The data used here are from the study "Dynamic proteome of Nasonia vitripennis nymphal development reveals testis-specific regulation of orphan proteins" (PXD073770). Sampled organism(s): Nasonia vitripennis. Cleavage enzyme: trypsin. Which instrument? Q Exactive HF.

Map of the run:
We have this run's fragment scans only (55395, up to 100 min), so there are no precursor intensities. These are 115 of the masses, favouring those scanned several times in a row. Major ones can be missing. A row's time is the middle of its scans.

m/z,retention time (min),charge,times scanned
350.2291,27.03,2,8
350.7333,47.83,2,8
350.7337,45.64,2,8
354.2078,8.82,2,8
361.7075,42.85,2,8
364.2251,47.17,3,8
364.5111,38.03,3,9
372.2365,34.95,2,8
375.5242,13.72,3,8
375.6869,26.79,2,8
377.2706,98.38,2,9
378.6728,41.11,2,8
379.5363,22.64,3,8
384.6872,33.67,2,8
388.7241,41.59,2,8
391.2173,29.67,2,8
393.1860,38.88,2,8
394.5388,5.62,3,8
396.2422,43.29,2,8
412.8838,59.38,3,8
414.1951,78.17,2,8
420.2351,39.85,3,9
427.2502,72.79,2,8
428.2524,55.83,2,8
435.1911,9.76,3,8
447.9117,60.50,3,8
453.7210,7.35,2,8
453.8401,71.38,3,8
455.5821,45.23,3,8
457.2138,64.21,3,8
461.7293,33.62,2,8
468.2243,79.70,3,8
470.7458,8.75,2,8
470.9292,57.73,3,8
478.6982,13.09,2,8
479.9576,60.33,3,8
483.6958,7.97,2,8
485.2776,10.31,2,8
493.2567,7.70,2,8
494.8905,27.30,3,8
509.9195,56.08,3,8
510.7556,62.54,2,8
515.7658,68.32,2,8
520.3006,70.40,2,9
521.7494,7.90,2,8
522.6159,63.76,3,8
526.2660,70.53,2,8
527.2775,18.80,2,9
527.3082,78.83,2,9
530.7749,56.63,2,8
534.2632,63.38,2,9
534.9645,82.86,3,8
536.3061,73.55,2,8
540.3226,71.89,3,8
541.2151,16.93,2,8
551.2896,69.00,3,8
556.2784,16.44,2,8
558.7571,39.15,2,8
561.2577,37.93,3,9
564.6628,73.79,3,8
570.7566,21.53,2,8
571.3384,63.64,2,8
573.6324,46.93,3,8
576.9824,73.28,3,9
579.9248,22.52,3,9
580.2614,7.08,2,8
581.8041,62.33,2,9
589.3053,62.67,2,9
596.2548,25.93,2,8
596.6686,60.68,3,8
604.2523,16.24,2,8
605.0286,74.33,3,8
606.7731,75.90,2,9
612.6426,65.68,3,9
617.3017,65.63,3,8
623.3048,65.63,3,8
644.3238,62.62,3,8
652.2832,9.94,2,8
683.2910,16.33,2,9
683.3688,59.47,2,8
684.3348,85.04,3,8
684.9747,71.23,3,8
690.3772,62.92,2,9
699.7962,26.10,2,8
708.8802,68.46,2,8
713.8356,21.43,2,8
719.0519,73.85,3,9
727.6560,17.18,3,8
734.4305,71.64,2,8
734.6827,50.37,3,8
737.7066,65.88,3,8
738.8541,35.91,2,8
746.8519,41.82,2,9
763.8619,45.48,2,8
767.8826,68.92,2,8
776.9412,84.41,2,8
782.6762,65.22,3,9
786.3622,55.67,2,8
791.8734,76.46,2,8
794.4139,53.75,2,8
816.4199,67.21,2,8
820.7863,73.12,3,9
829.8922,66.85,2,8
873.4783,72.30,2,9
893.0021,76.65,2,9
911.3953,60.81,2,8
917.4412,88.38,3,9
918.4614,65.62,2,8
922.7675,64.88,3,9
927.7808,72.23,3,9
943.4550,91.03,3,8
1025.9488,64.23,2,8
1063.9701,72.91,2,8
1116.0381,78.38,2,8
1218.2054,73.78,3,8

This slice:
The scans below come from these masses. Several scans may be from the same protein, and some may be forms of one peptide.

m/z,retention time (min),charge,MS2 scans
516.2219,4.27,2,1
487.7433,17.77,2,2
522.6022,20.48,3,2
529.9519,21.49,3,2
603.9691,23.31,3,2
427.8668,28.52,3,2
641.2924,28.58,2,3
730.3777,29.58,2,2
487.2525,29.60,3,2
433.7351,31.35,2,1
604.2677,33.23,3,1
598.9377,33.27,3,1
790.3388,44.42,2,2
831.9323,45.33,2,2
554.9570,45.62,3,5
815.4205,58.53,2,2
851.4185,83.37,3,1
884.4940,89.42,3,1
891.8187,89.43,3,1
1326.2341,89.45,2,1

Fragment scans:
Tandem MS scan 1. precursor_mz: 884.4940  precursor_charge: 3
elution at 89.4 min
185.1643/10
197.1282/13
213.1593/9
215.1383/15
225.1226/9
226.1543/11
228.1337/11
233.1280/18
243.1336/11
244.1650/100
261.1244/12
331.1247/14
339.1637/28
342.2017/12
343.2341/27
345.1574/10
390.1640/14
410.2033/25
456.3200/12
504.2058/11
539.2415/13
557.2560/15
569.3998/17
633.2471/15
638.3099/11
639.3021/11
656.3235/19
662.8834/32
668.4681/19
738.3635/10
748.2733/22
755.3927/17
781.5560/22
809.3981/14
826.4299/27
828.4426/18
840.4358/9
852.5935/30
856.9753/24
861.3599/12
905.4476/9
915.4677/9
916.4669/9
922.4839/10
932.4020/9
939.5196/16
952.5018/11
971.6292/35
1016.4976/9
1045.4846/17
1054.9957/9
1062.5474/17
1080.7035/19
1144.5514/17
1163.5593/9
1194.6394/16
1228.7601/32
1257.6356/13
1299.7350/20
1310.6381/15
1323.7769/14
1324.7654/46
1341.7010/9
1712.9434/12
Labelled peaks:
244.1650 y2
343.2341 y3
456.3200 y4
569.3998 y5
668.4681 y6
781.5560 y7
852.5935 y8
1080.7035 y10
1323.7769 y12
1712.9434 y15
856.9753 y15++
243.1336 b2
557.2560 b5
656.3235 b6
755.3927 b7
826.4299 b8
939.5196 b9
226.1543 y2-H2O
225.1226 b2-H2O
339.1637 b3-H2O
410.2033 b4-H2O
539.2415 b5-H2O
638.3099 b6-H2O
639.3021 b6-NH3
738.3635 b7-NH3
809.3981 b8-NH3
922.4839 b9-NH3
215.1383 a2
185.1643 int LV-CO
197.1282 int VP
213.1593 int LV
228.1337 int LN
233.1280 int PY-CO
261.1244 int PY
390.1640 int PYE
504.2058 int PYEN
633.2471 int PYENE
748.2733 int PYENED
First choice: ELNAEVVALPYENEDLALVIIVPK, probability 99%
Source protein: Serpin domain-containing protein (A0A7M7QY50)

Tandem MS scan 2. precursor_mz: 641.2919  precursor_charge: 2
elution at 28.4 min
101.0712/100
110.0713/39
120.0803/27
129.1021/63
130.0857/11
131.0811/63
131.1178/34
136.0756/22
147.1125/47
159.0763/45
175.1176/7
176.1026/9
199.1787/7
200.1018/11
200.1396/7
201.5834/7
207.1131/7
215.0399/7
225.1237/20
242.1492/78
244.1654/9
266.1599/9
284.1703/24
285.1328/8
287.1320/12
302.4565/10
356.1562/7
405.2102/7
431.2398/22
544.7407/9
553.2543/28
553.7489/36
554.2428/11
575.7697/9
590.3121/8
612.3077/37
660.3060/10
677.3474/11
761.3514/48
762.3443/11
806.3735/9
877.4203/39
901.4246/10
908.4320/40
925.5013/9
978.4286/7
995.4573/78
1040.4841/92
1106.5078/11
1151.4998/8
Labelled peaks:
147.1125 y1
284.1703 y2
431.2398 y3
660.3060 y5
761.3514 y6
908.4320 y7
995.4573 y8
159.0763 b2
287.1320 b3
129.1021 y1-H2O
130.0857 y1-NH3
266.1599 y2-H2O
978.4286 y8-NH3
1106.5078 y9-NH3
553.2543 y9-H2O++
553.7489 y9-NH3++
356.1562 b4-H2O
131.0811 a2
200.1018 int AQ
285.1328 int FH
101.0712 imm(Q)
110.0713 imm(H)
120.0803 imm(F)
First choice: SAQSFTNDFHK, probability 90%
Source protein: Serpin domain-containing protein (A0A7M7QY50)

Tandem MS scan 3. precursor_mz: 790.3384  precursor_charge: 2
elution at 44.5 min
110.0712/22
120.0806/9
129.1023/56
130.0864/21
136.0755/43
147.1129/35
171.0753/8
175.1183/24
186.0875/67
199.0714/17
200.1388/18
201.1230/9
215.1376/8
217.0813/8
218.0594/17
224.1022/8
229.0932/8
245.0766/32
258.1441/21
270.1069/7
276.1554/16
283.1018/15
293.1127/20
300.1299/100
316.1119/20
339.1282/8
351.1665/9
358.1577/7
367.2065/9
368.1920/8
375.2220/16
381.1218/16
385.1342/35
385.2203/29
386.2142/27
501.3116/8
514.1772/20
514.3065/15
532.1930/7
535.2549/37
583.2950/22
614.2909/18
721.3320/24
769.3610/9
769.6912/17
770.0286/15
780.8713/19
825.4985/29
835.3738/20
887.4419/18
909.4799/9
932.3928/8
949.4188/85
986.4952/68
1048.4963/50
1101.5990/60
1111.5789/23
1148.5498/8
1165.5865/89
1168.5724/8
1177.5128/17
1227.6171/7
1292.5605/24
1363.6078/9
Labelled peaks:
147.1129 y1
276.1554 y2
375.2220 y3
535.2549 y4
721.3320 y5
835.3738 y6
949.4188 y7
1048.4963 y8
1177.5128 y9
1292.5605 y10
1363.6078 y11
217.0813 b2
532.1930 b5
129.1023 y1-H2O
130.0864 y1-NH3
258.1441 y2-H2O
932.3928 y7-NH3
199.0714 b2-H2O
270.1069 b3-H2O
385.1342 b4-H2O
514.1772 b5-H2O
316.1119 int ADE
First choice: ESADEVNNWC[+57.0215]VEK, probability 99%
Source protein: Serpin domain-containing protein (A0A7M7QY50)

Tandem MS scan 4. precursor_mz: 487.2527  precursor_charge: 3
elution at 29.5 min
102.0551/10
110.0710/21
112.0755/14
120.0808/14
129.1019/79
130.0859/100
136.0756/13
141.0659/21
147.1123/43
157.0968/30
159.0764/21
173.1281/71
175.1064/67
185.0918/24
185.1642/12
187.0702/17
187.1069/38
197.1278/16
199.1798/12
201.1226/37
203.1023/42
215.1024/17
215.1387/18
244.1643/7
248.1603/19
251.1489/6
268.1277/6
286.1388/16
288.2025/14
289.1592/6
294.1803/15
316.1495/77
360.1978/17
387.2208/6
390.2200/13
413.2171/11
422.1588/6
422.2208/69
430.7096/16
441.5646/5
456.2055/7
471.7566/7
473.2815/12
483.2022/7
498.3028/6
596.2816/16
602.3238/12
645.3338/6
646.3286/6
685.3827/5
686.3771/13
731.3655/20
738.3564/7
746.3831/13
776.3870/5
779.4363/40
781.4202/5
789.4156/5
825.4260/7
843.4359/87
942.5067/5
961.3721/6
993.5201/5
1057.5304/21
Labelled peaks:
147.1123 y1
248.1603 y2
498.3028 y4
645.3338 y5
746.3831 y6
843.4359 y7
422.2208 y7++
942.5067 y8
471.7566 y8++
1057.5304 y9
203.1023 b2
129.1019 y1-H2O
130.0859 y1-NH3
779.4363 y7-CH4SO
825.4260 y7-H2O
390.2200 y7-CH4SO++
413.2171 y7-H2O++
185.0918 b2-H2O
286.1388 b3-H2O
175.1064 a2
173.1281 int TV-CO
187.1069 int VD-CO
197.1278 int VP
201.1226 int TV
215.1024 int VD
215.1387 int IT
251.1489 int HI
316.1495 int TVD
483.2022 int PTM[+15.9949]H
596.2816 int PTM[+15.9949]HI
110.0710 imm(H)
First choice: TTTVDVPTM[+15.9949]HITK, probability 99%
Source protein: Serpin domain-containing protein (A0A7M7QY50)

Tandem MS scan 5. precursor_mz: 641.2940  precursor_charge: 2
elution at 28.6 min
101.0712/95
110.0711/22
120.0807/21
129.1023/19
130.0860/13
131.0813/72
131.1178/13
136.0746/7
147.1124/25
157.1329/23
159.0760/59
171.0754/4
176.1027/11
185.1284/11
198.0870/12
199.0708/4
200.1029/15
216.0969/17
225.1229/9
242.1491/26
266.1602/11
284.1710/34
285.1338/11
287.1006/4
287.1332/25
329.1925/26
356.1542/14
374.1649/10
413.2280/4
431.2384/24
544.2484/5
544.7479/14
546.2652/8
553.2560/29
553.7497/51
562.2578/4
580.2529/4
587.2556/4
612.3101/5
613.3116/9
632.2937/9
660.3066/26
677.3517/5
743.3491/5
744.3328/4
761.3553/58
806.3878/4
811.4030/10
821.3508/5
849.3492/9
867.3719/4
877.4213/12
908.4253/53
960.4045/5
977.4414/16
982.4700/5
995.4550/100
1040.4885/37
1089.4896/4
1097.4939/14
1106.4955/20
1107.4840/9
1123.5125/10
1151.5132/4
Same precursor as scan 2 and at about the same time. The peaks in common include that scan's b3, y1, y2, y3, y5, y6, y7 and y8.
Labelled peaks:
147.1124 y1
284.1710 y2
431.2384 y3
546.2652 y4
660.3066 y5
761.3553 y6
908.4253 y7
995.4550 y8
1123.5125 y9
562.2578 y9++
159.0760 b2
287.1332 b3
374.1649 b4
129.1023 y1-H2O
130.0860 y1-NH3
266.1602 y2-H2O
413.2280 y3-H2O
743.3491 y6-H2O
744.3328 y6-NH3
977.4414 y8-H2O
1106.4955 y9-NH3
553.2560 y9-H2O++
553.7497 y9-NH3++
356.1542 b4-H2O
131.0813 a2
632.2937 precursor-H2O++
198.0870 int QS-H2O
200.1029 int AQ
216.0969 int QS
285.1338 int FH
101.0712 imm(Q)
110.0711 imm(H)
120.0807 imm(F)
First choice: SAQSFTNDFHK, probability 99%
Source protein: Serpin domain-containing protein (A0A7M7QY50)

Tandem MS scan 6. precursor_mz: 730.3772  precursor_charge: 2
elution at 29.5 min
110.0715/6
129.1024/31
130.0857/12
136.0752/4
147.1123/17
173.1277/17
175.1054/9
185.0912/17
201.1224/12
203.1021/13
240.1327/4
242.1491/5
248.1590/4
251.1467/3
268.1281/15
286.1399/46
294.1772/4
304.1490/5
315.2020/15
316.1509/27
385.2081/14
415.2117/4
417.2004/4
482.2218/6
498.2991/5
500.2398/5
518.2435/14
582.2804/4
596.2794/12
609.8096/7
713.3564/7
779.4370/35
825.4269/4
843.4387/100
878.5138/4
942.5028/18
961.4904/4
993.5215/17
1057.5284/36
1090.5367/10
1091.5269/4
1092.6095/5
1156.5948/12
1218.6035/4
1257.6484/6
The same neutral mass as scan 4, in a different charge state and at about the same time. Shared peaks include that scan's b2, y1, y2, y4, y7, y8 and y9.
Labelled peaks:
147.1123 y1
248.1590 y2
498.2991 y4
843.4387 y7
942.5028 y8
1057.5284 y9
1156.5948 y10
1257.6484 y11
203.1021 b2
304.1490 b3
518.2435 b5
129.1024 y1-H2O
130.0857 y1-NH3
779.4370 y7-CH4SO
825.4269 y7-H2O
185.0912 b2-H2O
286.1399 b3-H2O
385.2081 b4-H2O
175.1054 a2
173.1277 int TV-CO
201.1224 int TV
251.1467 int HI
316.1509 int TVD
596.2794 int PTM[+15.9949]HI
110.0715 imm(H)
First choice: TTTVDVPTM[+15.9949]HITK, probability 99%
Source protein: Serpin domain-containing protein (A0A7M7QY50)

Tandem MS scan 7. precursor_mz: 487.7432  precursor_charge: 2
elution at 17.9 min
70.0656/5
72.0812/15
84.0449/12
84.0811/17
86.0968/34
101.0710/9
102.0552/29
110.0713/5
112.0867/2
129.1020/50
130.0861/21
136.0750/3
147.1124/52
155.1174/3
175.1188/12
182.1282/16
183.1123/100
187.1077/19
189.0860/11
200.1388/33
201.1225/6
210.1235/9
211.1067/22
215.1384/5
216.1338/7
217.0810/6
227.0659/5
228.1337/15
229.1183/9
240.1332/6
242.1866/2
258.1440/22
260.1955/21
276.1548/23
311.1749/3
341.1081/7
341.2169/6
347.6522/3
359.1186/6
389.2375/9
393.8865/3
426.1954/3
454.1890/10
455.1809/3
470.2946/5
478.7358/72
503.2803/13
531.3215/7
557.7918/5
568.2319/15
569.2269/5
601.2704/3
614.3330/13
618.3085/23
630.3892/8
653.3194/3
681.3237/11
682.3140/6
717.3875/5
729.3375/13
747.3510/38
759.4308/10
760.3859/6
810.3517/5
Labelled peaks:
147.1124 y1
276.1548 y2
389.2375 y3
503.2803 y4
618.3085 y5
747.3510 y6
228.1337 b2
129.1020 y1-H2O
130.0861 y1-NH3
258.1440 y2-H2O
729.3375 y6-H2O
210.1235 b2-H2O
211.1067 b2-NH3
454.1890 b4-H2O
455.1809 b4-NH3
568.2319 b5-H2O
681.3237 b6-H2O
101.0710 a1
200.1388 a2
478.7358 precursor-H2O++
201.1225 int VE-CO
229.1183 int VE
341.1081 int EDN-H2O
359.1186 int EDN
72.0812 imm(V)
84.0449 imm(E-H2O)
84.0811 imm(K-NH3)
86.0968 imm(L/I)
102.0552 imm(E)
First choice: QVEDNLEK, probability 99%
Source protein: Serpin domain-containing protein (A0A7M7QY50)

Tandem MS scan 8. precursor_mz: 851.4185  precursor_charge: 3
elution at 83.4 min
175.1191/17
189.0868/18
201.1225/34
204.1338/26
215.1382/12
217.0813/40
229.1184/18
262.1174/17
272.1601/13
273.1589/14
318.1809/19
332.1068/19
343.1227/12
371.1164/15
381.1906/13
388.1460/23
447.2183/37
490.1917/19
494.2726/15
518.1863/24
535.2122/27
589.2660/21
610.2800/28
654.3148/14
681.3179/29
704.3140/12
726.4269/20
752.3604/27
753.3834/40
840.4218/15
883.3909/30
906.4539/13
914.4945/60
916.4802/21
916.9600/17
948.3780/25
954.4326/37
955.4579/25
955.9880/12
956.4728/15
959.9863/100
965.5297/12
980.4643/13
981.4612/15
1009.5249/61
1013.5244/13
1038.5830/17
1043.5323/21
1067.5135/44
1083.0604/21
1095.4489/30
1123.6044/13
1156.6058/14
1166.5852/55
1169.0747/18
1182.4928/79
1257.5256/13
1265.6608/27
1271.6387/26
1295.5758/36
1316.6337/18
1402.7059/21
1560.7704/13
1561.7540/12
Labelled peaks:
204.1338 y2
447.2183 y5
610.2800 y6
681.3179 y7
752.3604 y8
883.3909 y9
954.4326 y10
1067.5135 y11
1166.5852 y12
1265.6608 y13
1402.7059 y14
1560.7704 y16
916.4802 y19++
959.9863 y20++
1009.5249 y21++
1083.0604 y22++
217.0813 b2
388.1460 b4
535.2122 b5
371.1164 b4-NH3
518.1863 b5-NH3
189.0868 a2
201.1225 int LS
272.1601 int SAL
First choice: TDGNFVSSALSAHVVLAMAAYGADGK, probability 99%
Source protein: Serpin domain-containing protein (A0A7M7QY50)
Likely interfering peptide: GFGFLSFEDEDAVDR, 2+, precursor 852.38. Ions: y1 175.1191, b3 262.1174, y9 1095.4489, y10 1182.4928, y11 1295.5758

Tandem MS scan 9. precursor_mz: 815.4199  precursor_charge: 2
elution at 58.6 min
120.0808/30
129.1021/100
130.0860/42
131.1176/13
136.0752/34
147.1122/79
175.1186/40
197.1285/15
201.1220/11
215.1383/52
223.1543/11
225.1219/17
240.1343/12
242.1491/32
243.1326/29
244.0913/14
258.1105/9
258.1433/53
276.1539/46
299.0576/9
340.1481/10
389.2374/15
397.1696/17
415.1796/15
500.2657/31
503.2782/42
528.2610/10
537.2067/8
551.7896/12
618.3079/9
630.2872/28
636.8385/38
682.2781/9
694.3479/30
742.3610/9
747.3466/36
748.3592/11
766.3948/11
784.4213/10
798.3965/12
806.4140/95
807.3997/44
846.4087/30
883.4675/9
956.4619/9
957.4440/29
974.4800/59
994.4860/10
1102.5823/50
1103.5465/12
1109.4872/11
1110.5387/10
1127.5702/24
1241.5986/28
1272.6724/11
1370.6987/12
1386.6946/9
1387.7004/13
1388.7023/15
Against scan 7, this peptide measures about 655.35 Da heavier. The peaks in common include scan 7's y1, y2, y3, y4, y5 and y6. Shifted by that mass: that scan's b2 to 883.4675 (b8 here).
Labelled peaks:
147.1122 y1
276.1539 y2
389.2374 y3
503.2782 y4
618.3079 y5
747.3466 y6
846.4087 y7
974.4800 y8
1102.5823 y9
551.7896 y9++
1272.6724 y11
636.8385 y11++
1387.7004 y12
694.3479 y12++
243.1326 b2
415.1796 b4
528.2610 b5
784.4213 b7
883.4675 b8
1127.5702 b10
1241.5986 b11
742.3610 b13++
129.1021 y1-H2O
130.0860 y1-NH3
258.1433 y2-H2O
956.4619 y8-H2O
957.4440 y8-NH3
1370.6987 y12-NH3
225.1219 b2-H2O
340.1481 b3-H2O
397.1696 b4-H2O
766.3948 b7-H2O
1110.5387 b10-NH3
215.1383 a2
500.2657 a5
806.4140 precursor-H2O++
1388.7023 y12 13C
First choice: EIDGLKQVEDNLEK, probability 99%
Source protein: Serpin domain-containing protein (A0A7M7QY50)

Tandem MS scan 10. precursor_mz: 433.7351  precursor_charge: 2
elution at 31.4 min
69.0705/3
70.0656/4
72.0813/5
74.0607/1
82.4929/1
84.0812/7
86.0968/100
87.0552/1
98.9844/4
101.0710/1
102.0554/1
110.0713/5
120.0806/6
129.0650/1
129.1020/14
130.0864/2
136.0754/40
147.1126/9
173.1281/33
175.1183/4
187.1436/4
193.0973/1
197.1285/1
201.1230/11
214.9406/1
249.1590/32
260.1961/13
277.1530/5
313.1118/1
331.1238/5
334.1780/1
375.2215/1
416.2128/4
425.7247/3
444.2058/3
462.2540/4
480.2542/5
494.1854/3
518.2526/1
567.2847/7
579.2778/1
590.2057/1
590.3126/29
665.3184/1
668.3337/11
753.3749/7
Labelled peaks:
147.1126 y1
260.1961 y2
375.2215 y3
462.2540 y4
590.3126 y6
753.3749 y7
277.1530 b2
334.1780 b3
129.1020 y1-H2O
130.0864 y1-NH3
249.1590 a2
101.0710 int GA-CO
129.0650 int GA
331.1238 int GASD
84.0812 imm(K-NH3)
86.0968 imm(L/I)
136.0754 imm(Y)
First choice: IYGASDLK, probability 99%
Source protein: Serpin domain-containing protein (A0A7M7QY50)

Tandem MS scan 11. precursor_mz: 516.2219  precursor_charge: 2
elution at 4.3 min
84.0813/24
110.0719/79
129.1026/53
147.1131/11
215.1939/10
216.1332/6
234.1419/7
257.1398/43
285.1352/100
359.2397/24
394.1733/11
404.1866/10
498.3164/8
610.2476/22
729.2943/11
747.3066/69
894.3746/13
Labelled peaks:
147.1131 y1
234.1419 y2
394.1733 y3
610.2476 y5
747.3066 y6
894.3746 y7
285.1352 b2
129.1026 y1-H2O
216.1332 y2-H2O
729.2943 y6-H2O
404.1866 b3-H2O
257.1398 a2
84.0813 imm(K-NH3)
110.0719 imm(H)
First choice: HFHSEC[+57.0215]SK, probability 99%
Source protein: Serpin domain-containing protein (A0A7M7QY50)

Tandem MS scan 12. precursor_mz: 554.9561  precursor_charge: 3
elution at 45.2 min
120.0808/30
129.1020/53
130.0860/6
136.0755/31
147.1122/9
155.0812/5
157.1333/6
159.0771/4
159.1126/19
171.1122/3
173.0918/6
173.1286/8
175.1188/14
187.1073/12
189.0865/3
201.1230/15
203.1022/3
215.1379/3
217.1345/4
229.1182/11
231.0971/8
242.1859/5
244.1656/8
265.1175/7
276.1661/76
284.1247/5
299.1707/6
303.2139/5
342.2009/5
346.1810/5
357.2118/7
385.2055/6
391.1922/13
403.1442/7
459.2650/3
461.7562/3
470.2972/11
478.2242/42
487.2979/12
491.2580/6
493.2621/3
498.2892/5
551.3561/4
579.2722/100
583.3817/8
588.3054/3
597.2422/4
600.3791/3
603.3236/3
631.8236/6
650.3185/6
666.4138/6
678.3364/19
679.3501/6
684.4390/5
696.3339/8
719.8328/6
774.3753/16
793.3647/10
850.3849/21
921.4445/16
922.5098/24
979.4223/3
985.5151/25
Labelled peaks:
175.1188 y1
276.1661 y2
391.1922 y3
478.2242 y4
579.2722 y5
678.3364 y6
793.3647 y7
850.3849 y8
979.4223 y9
242.1859 b2
357.2118 b3
470.2972 b4
583.3817 b5
985.5151 b9
493.2621 b9++
666.4138 b6-H2O
173.1286 int VT-CO
189.0865 int TS
201.1230 int VT
203.1022 int TE-CO
215.1379 int LT
229.1182 int DL
231.0971 int TE
342.2009 int DLL
403.1442 int TEGD
First choice: IKDLLTEGDVTSDTR, probability 99%
Source protein: Serpin domain-containing protein (A0A7M7QY50)

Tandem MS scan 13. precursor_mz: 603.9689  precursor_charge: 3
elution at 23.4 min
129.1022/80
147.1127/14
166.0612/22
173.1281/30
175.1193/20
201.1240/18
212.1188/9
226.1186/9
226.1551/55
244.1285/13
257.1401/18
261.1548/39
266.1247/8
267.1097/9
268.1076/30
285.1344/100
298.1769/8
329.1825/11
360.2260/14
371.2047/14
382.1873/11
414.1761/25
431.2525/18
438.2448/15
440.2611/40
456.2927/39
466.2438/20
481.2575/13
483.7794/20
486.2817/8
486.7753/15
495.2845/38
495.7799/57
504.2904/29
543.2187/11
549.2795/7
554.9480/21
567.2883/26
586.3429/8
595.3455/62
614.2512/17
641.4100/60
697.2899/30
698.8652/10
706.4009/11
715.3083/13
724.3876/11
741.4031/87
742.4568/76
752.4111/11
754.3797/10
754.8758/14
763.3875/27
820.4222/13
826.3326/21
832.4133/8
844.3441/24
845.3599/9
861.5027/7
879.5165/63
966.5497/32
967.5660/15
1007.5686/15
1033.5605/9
Labelled peaks:
147.1127 y1
261.1548 y2
360.2260 y3
741.4031 y6
371.2047 y6++
966.5497 y8
483.7794 y8++
698.8652 y12++
466.2438 y12+++
763.3875 y13++
554.9480 y14+++
285.1344 b2
414.1761 b3
543.2187 b4
614.2512 b5
715.3083 b6
844.3441 b7
129.1022 y1-H2O
244.1285 y2-NH3
754.3797 y13-H2O++
754.8758 y13-NH3++
697.2899 b6-H2O
826.3326 b7-H2O
257.1401 a2
382.1873 int PFH
481.2575 int PFHV
706.4009 int PKPFHV
First choice: FHEEATEPKPFHVNK, probability 99%
Source protein: Serpin domain-containing protein (A0A7M7QY50)

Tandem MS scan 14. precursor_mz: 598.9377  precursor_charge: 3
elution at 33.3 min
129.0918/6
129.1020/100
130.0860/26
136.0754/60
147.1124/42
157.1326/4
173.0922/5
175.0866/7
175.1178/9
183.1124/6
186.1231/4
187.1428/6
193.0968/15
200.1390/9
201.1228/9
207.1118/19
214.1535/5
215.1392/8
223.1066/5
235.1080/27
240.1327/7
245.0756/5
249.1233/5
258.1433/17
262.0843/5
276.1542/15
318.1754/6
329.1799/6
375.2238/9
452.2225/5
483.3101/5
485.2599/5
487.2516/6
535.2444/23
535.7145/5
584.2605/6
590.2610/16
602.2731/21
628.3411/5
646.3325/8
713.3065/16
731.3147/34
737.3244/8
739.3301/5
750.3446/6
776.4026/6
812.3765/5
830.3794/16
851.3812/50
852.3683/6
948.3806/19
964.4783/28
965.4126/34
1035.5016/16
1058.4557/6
Compared with scan 3, this peptide measures about 215.13 Da heavier. Shared peaks include that scan's y1, y2, y3 and y4.
Labelled peaks:
147.1124 y1
276.1542 y2
375.2238 y3
535.2444 y4
737.3244 y5
851.3812 y6
965.4126 y7
200.1390 b2
329.1799 b3
487.2516 b5
602.2731 b6
731.3147 b7
830.3794 b8
1058.4557 b10
129.1020 y1-H2O
130.0860 y1-NH3
258.1433 y2-H2O
948.3806 y7-NH3
183.1124 b2-NH3
584.2605 b6-H2O
713.3065 b7-H2O
812.3765 b8-H2O
245.0756 int DE
First choice: AKESADEVNNW[+15.9949]C[+57.0215]VEK, probability 90%
Source protein: Serpin domain-containing protein (A0A7M7QY50)

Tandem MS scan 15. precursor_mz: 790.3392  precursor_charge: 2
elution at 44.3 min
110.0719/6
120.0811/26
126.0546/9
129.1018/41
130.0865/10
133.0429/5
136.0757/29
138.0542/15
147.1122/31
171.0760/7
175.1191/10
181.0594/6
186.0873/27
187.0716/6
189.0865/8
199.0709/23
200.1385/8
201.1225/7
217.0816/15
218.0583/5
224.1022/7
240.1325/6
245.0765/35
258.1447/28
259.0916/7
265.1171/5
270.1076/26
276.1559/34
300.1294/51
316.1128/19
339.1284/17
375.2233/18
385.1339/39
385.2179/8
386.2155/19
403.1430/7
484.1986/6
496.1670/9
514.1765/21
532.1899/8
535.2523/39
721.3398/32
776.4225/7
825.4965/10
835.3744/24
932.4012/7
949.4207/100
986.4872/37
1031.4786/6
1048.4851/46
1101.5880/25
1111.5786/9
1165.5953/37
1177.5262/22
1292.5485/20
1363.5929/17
Same precursor as scan 3 and at about the same time. Shared peaks include that scan's y4, y5, y6, y7, y8, y9, y10 and y11.
Labelled peaks:
147.1122 y1
276.1559 y2
375.2233 y3
535.2523 y4
721.3398 y5
835.3744 y6
949.4207 y7
1048.4851 y8
1177.5262 y9
1292.5485 y10
1363.5929 y11
217.0816 b2
403.1430 b4
532.1899 b5
129.1018 y1-H2O
130.0865 y1-NH3
258.1447 y2-H2O
932.4012 y7-NH3
199.0709 b2-H2O
270.1076 b3-H2O
385.1339 b4-H2O
514.1765 b5-H2O
189.0865 a2
187.0716 int AD
245.0765 int DE
316.1128 int ADE
133.0429 imm(C(cam))
First choice: ESADEVNNWC[+57.0215]VEK, probability 99%
Source protein: Serpin domain-containing protein (A0A7M7QY50)

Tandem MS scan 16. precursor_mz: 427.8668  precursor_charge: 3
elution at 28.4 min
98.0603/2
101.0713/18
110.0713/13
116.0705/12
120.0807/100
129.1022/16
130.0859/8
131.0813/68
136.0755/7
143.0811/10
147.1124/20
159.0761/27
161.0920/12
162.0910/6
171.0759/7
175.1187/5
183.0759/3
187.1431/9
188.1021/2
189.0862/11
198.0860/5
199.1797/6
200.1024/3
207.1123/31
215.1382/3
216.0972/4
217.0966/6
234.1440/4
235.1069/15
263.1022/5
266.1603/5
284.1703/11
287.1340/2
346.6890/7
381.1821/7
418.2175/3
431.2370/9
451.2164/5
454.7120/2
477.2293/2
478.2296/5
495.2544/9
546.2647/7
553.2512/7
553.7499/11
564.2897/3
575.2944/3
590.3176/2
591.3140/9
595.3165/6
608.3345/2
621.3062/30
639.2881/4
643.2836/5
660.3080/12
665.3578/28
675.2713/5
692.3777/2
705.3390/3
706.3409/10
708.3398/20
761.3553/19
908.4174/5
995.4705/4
The same neutral mass as scan 5, in a different charge state and at about the same time. Shared peaks include scan 5's b3, y1, y2, y3, y4, y5, y6 and y7.
Labelled peaks:
147.1124 y1
284.1703 y2
431.2370 y3
546.2647 y4
660.3080 y5
761.3553 y6
381.1821 y6++
908.4174 y7
454.7120 y7++
159.0761 b2
287.1340 b3
129.1022 y1-H2O
130.0859 y1-NH3
266.1603 y2-H2O
643.2836 y5-NH3
553.2512 y9-H2O++
553.7499 y9-NH3++
131.0813 a2
188.1021 int QS-CO
198.0860 int QS-H2O
200.1024 int AQ
207.1123 int SF-CO
216.0972 int QS
217.0966 int SF-H2O
235.1069 int SF
263.1022 int DF
101.0713 imm(Q)
110.0713 imm(H)
120.0807 imm(F)
First choice: SAQSFTNDFHK, probability 99%
Source protein: Serpin domain-containing protein (A0A7M7QY50)

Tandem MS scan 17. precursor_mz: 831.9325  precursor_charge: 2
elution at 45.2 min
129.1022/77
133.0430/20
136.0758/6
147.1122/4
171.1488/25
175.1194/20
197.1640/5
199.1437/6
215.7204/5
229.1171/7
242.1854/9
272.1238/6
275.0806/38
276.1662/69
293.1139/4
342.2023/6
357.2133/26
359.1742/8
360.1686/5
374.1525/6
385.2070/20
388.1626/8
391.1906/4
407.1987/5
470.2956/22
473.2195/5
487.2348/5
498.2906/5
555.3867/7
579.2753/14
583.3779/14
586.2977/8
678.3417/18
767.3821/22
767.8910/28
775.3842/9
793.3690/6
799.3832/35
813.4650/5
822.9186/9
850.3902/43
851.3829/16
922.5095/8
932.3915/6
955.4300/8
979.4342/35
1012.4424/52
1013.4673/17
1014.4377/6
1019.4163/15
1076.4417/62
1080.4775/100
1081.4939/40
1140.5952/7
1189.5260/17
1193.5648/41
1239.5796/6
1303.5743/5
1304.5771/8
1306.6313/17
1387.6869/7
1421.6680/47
Same neutral mass as scan 12, at another charge and at about the same time. The peaks in common include that scan's y1, y2, y3, y5, y6, y7, y8 and y9.
Labelled peaks:
175.1194 y1
276.1662 y2
391.1906 y3
579.2753 y5
678.3417 y6
793.3690 y7
850.3902 y8
979.4342 y9
1080.4775 y10
1193.5648 y11
1306.6313 y12
1421.6680 y13
775.3842 y14++
242.1854 b2
357.2133 b3
470.2956 b4
583.3779 b5
813.4650 b7
1387.6869 b13
555.3867 a5
822.9186 precursor-H2O++
229.1171 int DL
272.1238 int GDV
342.2023 int DLL
First choice: IKDLLTEGDVTSDTR, probability 99%
Source protein: Serpin domain-containing protein (A0A7M7QY50)
Likely interfering peptide: VVC[+57.0215]NIGSSM[+15.9949]SC[+57.0215]YLR, 2+, precursor 831.38. Ions: b2 199.1437, b3 359.1742, b4 473.2195, b5 586.2977, y7 932.3915, y9 1076.4417, y10 1189.5260, y11 1303.5743

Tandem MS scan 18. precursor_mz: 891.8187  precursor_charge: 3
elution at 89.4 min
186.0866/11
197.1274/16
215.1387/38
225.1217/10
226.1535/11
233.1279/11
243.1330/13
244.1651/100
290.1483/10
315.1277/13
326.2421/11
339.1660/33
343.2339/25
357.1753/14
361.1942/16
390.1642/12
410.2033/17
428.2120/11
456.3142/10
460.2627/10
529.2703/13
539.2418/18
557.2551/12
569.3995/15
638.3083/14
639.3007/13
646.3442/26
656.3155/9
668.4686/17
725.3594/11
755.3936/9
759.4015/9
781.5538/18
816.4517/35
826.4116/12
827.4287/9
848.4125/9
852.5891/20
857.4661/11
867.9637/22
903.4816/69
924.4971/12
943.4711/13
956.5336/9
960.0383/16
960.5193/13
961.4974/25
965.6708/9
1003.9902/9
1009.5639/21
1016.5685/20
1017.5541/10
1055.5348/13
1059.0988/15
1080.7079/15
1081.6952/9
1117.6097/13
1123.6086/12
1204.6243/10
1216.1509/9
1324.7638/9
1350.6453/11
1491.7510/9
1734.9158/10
Compared with scan 1, the neutral mass is about 21.97 Da heavier. Recurring here: scan 1's y2, y3, y4, y5, y6, y7, y8 and y10. Shifted by that mass, divided by the ion's charge: that scan's y15 to 1734.9158, y15++ to 867.9637.
Labelled peaks:
244.1651 y2
343.2339 y3
456.3142 y4
569.3995 y5
668.4686 y6
781.5538 y7
852.5891 y8
965.6708 y9
1080.7079 y10
1734.9158 y15
867.9637 y15++
924.4971 y16++
960.0383 y17++
1009.5639 y18++
1059.0988 y19++
1123.6086 y20++
1216.1509 y22++
243.1330 b2
357.1753 b3
428.2120 b4
557.2551 b5
656.3155 b6
755.3936 b7
1350.6453 b12
226.1535 y2-H2O
225.1217 b2-H2O
339.1660 b3-H2O
410.2033 b4-H2O
539.2418 b5-H2O
638.3083 b6-H2O
639.3007 b6-NH3
215.1387 a2
186.0866 int NA
197.1274 int VP
315.1277 int NAE
326.2421 int LVI
First choice: ELNAEVVALPYENEDLALVIIVPK with a sodium ion in place of a proton (+21.982 Da) (unlocalised), probability 90%
Source protein: Serpin domain-containing protein (A0A7M7QY50)

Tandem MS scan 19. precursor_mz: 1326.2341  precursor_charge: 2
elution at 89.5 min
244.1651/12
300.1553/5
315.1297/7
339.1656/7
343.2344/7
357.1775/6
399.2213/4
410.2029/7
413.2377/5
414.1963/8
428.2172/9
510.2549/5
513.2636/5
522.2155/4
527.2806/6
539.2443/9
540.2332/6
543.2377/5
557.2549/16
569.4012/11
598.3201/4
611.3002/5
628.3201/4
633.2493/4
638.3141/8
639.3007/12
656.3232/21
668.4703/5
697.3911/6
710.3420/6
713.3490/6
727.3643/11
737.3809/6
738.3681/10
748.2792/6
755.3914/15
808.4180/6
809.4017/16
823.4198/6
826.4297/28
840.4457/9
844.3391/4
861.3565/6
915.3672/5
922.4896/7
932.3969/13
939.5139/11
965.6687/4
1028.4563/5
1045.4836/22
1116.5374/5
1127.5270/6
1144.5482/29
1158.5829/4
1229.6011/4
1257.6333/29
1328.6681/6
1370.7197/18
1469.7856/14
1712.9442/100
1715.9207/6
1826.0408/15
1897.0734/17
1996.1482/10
Same neutral mass as scan 1, in a different charge state and at about the same time. The peaks in common include that scan's b7, b8, b9, y2, y3, y5, y6 and y15.
Labelled peaks:
244.1651 y2
343.2344 y3
569.4012 y5
668.4703 y6
965.6687 y9
1712.9442 y15
1826.0408 y16
1897.0734 y17
1996.1482 y18
357.1775 b3
428.2172 b4
557.2549 b5
656.3232 b6
755.3914 b7
826.4297 b8
939.5139 b9
1328.6681 b12
339.1656 b3-H2O
410.2029 b4-H2O
539.2443 b5-H2O
540.2332 b5-NH3
638.3141 b6-H2O
639.3007 b6-NH3
737.3809 b7-H2O
738.3681 b7-NH3
808.4180 b8-H2O
809.4017 b8-NH3
922.4896 b9-NH3
300.1553 int AEV
315.1297 int NAE
399.2213 int AEVV
413.2377 int DLAL
414.1963 int NAEV
633.2493 int PYENE
748.2792 int PYENED
First choice: ELNAEVVALPYENEDLALVIIVPK, probability 99%
Source protein: Serpin domain-containing protein (A0A7M7QY50)

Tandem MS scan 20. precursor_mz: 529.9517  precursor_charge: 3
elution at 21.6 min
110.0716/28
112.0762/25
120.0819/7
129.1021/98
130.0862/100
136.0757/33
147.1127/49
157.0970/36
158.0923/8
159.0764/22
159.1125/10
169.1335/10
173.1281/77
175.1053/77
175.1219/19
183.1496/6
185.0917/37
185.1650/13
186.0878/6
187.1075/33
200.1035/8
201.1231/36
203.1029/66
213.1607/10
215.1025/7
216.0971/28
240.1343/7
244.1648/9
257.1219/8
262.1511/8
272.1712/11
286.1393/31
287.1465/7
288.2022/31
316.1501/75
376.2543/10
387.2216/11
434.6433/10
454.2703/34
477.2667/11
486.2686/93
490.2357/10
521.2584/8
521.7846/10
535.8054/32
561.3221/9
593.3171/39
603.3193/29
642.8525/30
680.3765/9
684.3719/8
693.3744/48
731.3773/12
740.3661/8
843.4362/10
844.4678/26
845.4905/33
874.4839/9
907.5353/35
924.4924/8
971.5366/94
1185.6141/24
Relative to scan 6, the neutral mass is about 128.09 Da heavier. The peaks in common include scan 6's b2 and y1. Moved by the same mass: that scan's y2 to 376.2543 (y3 here), y7 to 971.5366 (y8 here), y9 to 1185.6141 (y10 here).
Labelled peaks:
147.1127 y1
376.2543 y3
387.2216 y6++
874.4839 y7
971.5366 y8
486.2686 y8++
535.8054 y9++
1185.6141 y10
593.3171 y10++
642.8525 y11++
693.3744 y12++
203.1029 b2
129.1021 y1-H2O
130.0862 y1-NH3
907.5353 y8-CH4SO
454.2703 y8-CH4SO++
477.2667 y8-H2O++
561.3221 y10-CH4SO++
684.3719 y12-H2O++
185.0917 b2-H2O
286.1393 b3-H2O
175.1053 a2
173.1281 int TV-CO
187.1075 int VD-CO
201.1231 int TV
215.1025 int VD
316.1501 int TVD
110.0716 imm(H)
First choice: TTTVDVPTM[+15.9949]HITKK, probability 99%
Source protein: Serpin domain-containing protein (A0A7M7QY50)

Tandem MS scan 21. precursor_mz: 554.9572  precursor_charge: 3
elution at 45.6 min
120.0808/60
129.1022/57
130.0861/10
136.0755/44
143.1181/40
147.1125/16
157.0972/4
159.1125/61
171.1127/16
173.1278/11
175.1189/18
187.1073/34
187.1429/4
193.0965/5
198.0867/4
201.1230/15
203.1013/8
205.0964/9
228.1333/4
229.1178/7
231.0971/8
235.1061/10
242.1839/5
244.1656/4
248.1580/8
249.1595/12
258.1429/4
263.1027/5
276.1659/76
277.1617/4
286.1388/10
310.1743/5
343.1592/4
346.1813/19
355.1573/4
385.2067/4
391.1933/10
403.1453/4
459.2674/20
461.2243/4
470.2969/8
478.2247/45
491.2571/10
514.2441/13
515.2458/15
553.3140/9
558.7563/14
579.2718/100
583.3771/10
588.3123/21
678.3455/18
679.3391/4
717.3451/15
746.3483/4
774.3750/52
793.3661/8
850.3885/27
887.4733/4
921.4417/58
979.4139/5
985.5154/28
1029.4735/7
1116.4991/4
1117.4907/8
Same neutral mass as scan 17, at another charge and at about the same time. Shared peaks include scan 17's b5, y1, y2, y3, y5, y6, y7 and y8.
Labelled peaks:
175.1189 y1
276.1659 y2
391.1933 y3
478.2247 y4
579.2718 y5
678.3455 y6
793.3661 y7
850.3885 y8
242.1839 b2
470.2969 b4
583.3771 b5
985.5154 b9
403.1453 int TEGD
First choice: IKDLLTEGDVTSDTR, probability 99%
Source protein: Serpin domain-containing protein (A0A7M7QY50)

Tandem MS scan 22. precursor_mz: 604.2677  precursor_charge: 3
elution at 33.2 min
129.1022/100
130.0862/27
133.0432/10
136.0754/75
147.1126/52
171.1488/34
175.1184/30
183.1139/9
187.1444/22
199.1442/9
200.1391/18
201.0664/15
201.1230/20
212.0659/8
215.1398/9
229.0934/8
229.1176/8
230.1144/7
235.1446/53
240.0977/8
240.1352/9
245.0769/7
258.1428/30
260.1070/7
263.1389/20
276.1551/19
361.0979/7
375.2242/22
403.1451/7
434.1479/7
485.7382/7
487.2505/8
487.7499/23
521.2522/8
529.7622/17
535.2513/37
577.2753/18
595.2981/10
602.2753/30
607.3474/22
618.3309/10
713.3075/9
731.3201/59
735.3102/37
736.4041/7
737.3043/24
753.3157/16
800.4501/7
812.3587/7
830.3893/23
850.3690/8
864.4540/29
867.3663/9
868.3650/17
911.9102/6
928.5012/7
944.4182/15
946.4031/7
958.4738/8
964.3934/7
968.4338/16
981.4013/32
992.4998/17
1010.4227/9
Relative to scan 14, the neutral mass is about 15.99 Da heavier. Recurring here: scan 14's b5, b6, b7, b8, y1, y2, y3 and y4. Moved by the same mass: that scan's y5 to 753.3157, y6 to 867.3663, y7 to 981.4013.
Labelled peaks:
147.1126 y1
276.1551 y2
375.2242 y3
535.2513 y4
753.3157 y5
867.3663 y6
981.4013 y7
200.1391 b2
487.2505 b5
602.2753 b6
731.3201 b7
830.3893 b8
129.1022 y1-H2O
130.0862 y1-NH3
258.1428 y2-H2O
735.3102 y5-H2O
183.1139 b2-NH3
713.3075 b7-H2O
403.1451 int ESAD
133.0432 imm(C(cam))
First choice: AKESADEVNNW[+31.9898]C[+57.0215]VEK, probability 90%
Source protein: Serpin domain-containing protein (A0A7M7QY50)

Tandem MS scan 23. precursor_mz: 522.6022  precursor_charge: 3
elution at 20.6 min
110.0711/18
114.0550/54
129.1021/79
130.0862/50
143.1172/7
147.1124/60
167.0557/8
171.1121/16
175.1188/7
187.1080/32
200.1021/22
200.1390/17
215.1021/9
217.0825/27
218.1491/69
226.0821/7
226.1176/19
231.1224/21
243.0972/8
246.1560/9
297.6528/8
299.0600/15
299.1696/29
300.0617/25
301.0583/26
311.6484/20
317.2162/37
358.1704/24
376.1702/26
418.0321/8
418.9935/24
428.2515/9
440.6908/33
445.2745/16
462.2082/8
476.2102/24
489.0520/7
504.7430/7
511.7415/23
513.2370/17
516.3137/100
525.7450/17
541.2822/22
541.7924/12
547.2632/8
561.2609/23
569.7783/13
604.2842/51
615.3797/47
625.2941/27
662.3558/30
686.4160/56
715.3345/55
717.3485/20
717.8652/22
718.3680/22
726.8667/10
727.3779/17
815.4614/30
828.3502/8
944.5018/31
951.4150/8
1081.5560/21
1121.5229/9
Labelled peaks:
147.1124 y1
218.1491 y2
317.2162 y3
445.2745 y4
516.3137 y5
615.3797 y6
686.4160 y7
815.4614 y8
944.5018 y9
1081.5560 y10
541.2822 y10++
662.3558 y12++
726.8667 y13++
114.0550 b1
243.0972 b2
311.6484 b5++
376.1702 b6++
440.6908 b7++
951.4150 b8
476.2102 b8++
525.7450 b9++
1121.5229 b10
561.2609 b10++
625.2941 b11++
129.1021 y1-H2O
130.0862 y1-NH3
200.1390 y2-H2O
428.2515 y4-NH3
717.8652 y13-H2O++
718.3680 y13-NH3++
604.2842 b5-H2O
215.1021 a2
143.1172 int AV-CO
171.1121 int AV
200.1021 int AQ
299.1696 int VAQ
110.0711 imm(H)
First choice: [+42.0106]-AENKHEEAVAQVAK, probability 99%
Source protein: Serpin domain-containing protein (A0A7M7QY50)

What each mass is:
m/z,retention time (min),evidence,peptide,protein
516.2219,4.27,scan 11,HFHSEC[+57.0215]SK,Serpin domain-containing protein (A0A7M7QY50)
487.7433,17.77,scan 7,QVEDNLEK,Serpin domain-containing protein (A0A7M7QY50)
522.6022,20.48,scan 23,[+42.0106]-AENKHEEAVAQVAK,Serpin domain-containing protein (A0A7M7QY50)
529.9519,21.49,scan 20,TTTVDVPTM[+15.9949]HITKK,Serpin domain-containing protein (A0A7M7QY50)
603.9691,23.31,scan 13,FHEEATEPKPFHVNK,Serpin domain-containing protein (A0A7M7QY50)
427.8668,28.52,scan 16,SAQSFTNDFHK,Serpin domain-containing protein (A0A7M7QY50)
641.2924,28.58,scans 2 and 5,SAQSFTNDFHK,Serpin domain-containing protein (A0A7M7QY50)
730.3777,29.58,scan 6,TTTVDVPTM[+15.9949]HITK,Serpin domain-containing protein (A0A7M7QY50)
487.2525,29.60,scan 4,TTTVDVPTM[+15.9949]HITK,Serpin domain-containing protein (A0A7M7QY50)
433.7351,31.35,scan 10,IYGASDLK,Serpin domain-containing protein (A0A7M7QY50)
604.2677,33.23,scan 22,AKESADEVNNW[+31.9898]C[+57.0215]VEK,Serpin domain-containing protein (A0A7M7QY50)
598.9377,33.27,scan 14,AKESADEVNNW[+15.9949]C[+57.0215]VEK,Serpin domain-containing protein (A0A7M7QY50)
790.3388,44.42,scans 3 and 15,ESADEVNNWC[+57.0215]VEK,Serpin domain-containing protein (A0A7M7QY50)
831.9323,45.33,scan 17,IKDLLTEGDVTSDTR,Serpin domain-containing protein (A0A7M7QY50)
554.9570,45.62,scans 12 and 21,IKDLLTEGDVTSDTR,Serpin domain-containing protein (A0A7M7QY50)
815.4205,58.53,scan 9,EIDGLKQVEDNLEK,Serpin domain-containing protein (A0A7M7QY50)
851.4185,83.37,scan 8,TDGNFVSSALSAHVVLAMAAYGADGK,Serpin domain-containing protein (A0A7M7QY50)
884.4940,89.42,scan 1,ELNAEVVALPYENEDLALVIIVPK,Serpin domain-containing protein (A0A7M7QY50)
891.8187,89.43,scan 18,"ELNAEVVALPYENEDLALVIIVPK plus a sodium ion in place of a proton (+21.982 Da), site not determined",Serpin domain-containing protein (A0A7M7QY50)
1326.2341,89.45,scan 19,ELNAEVVALPYENEDLALVIIVPK,Serpin domain-containing protein (A0A7M7QY50)

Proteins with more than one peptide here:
- Scans 1, 2, 3, 4, 5, 6, 7, 8, 9, 10, 11, 12, 13, 14, 15, 16, 17, 18, 19, 20, 21, 22 and 23: 14 peptides of Serpin domain-containing protein (A0A7M7QY50). These scans cover residues 2-26, 32-57, 100-107, 119-126, 132-146, 151-165, 182-210 and 218-255 of its 382 residues.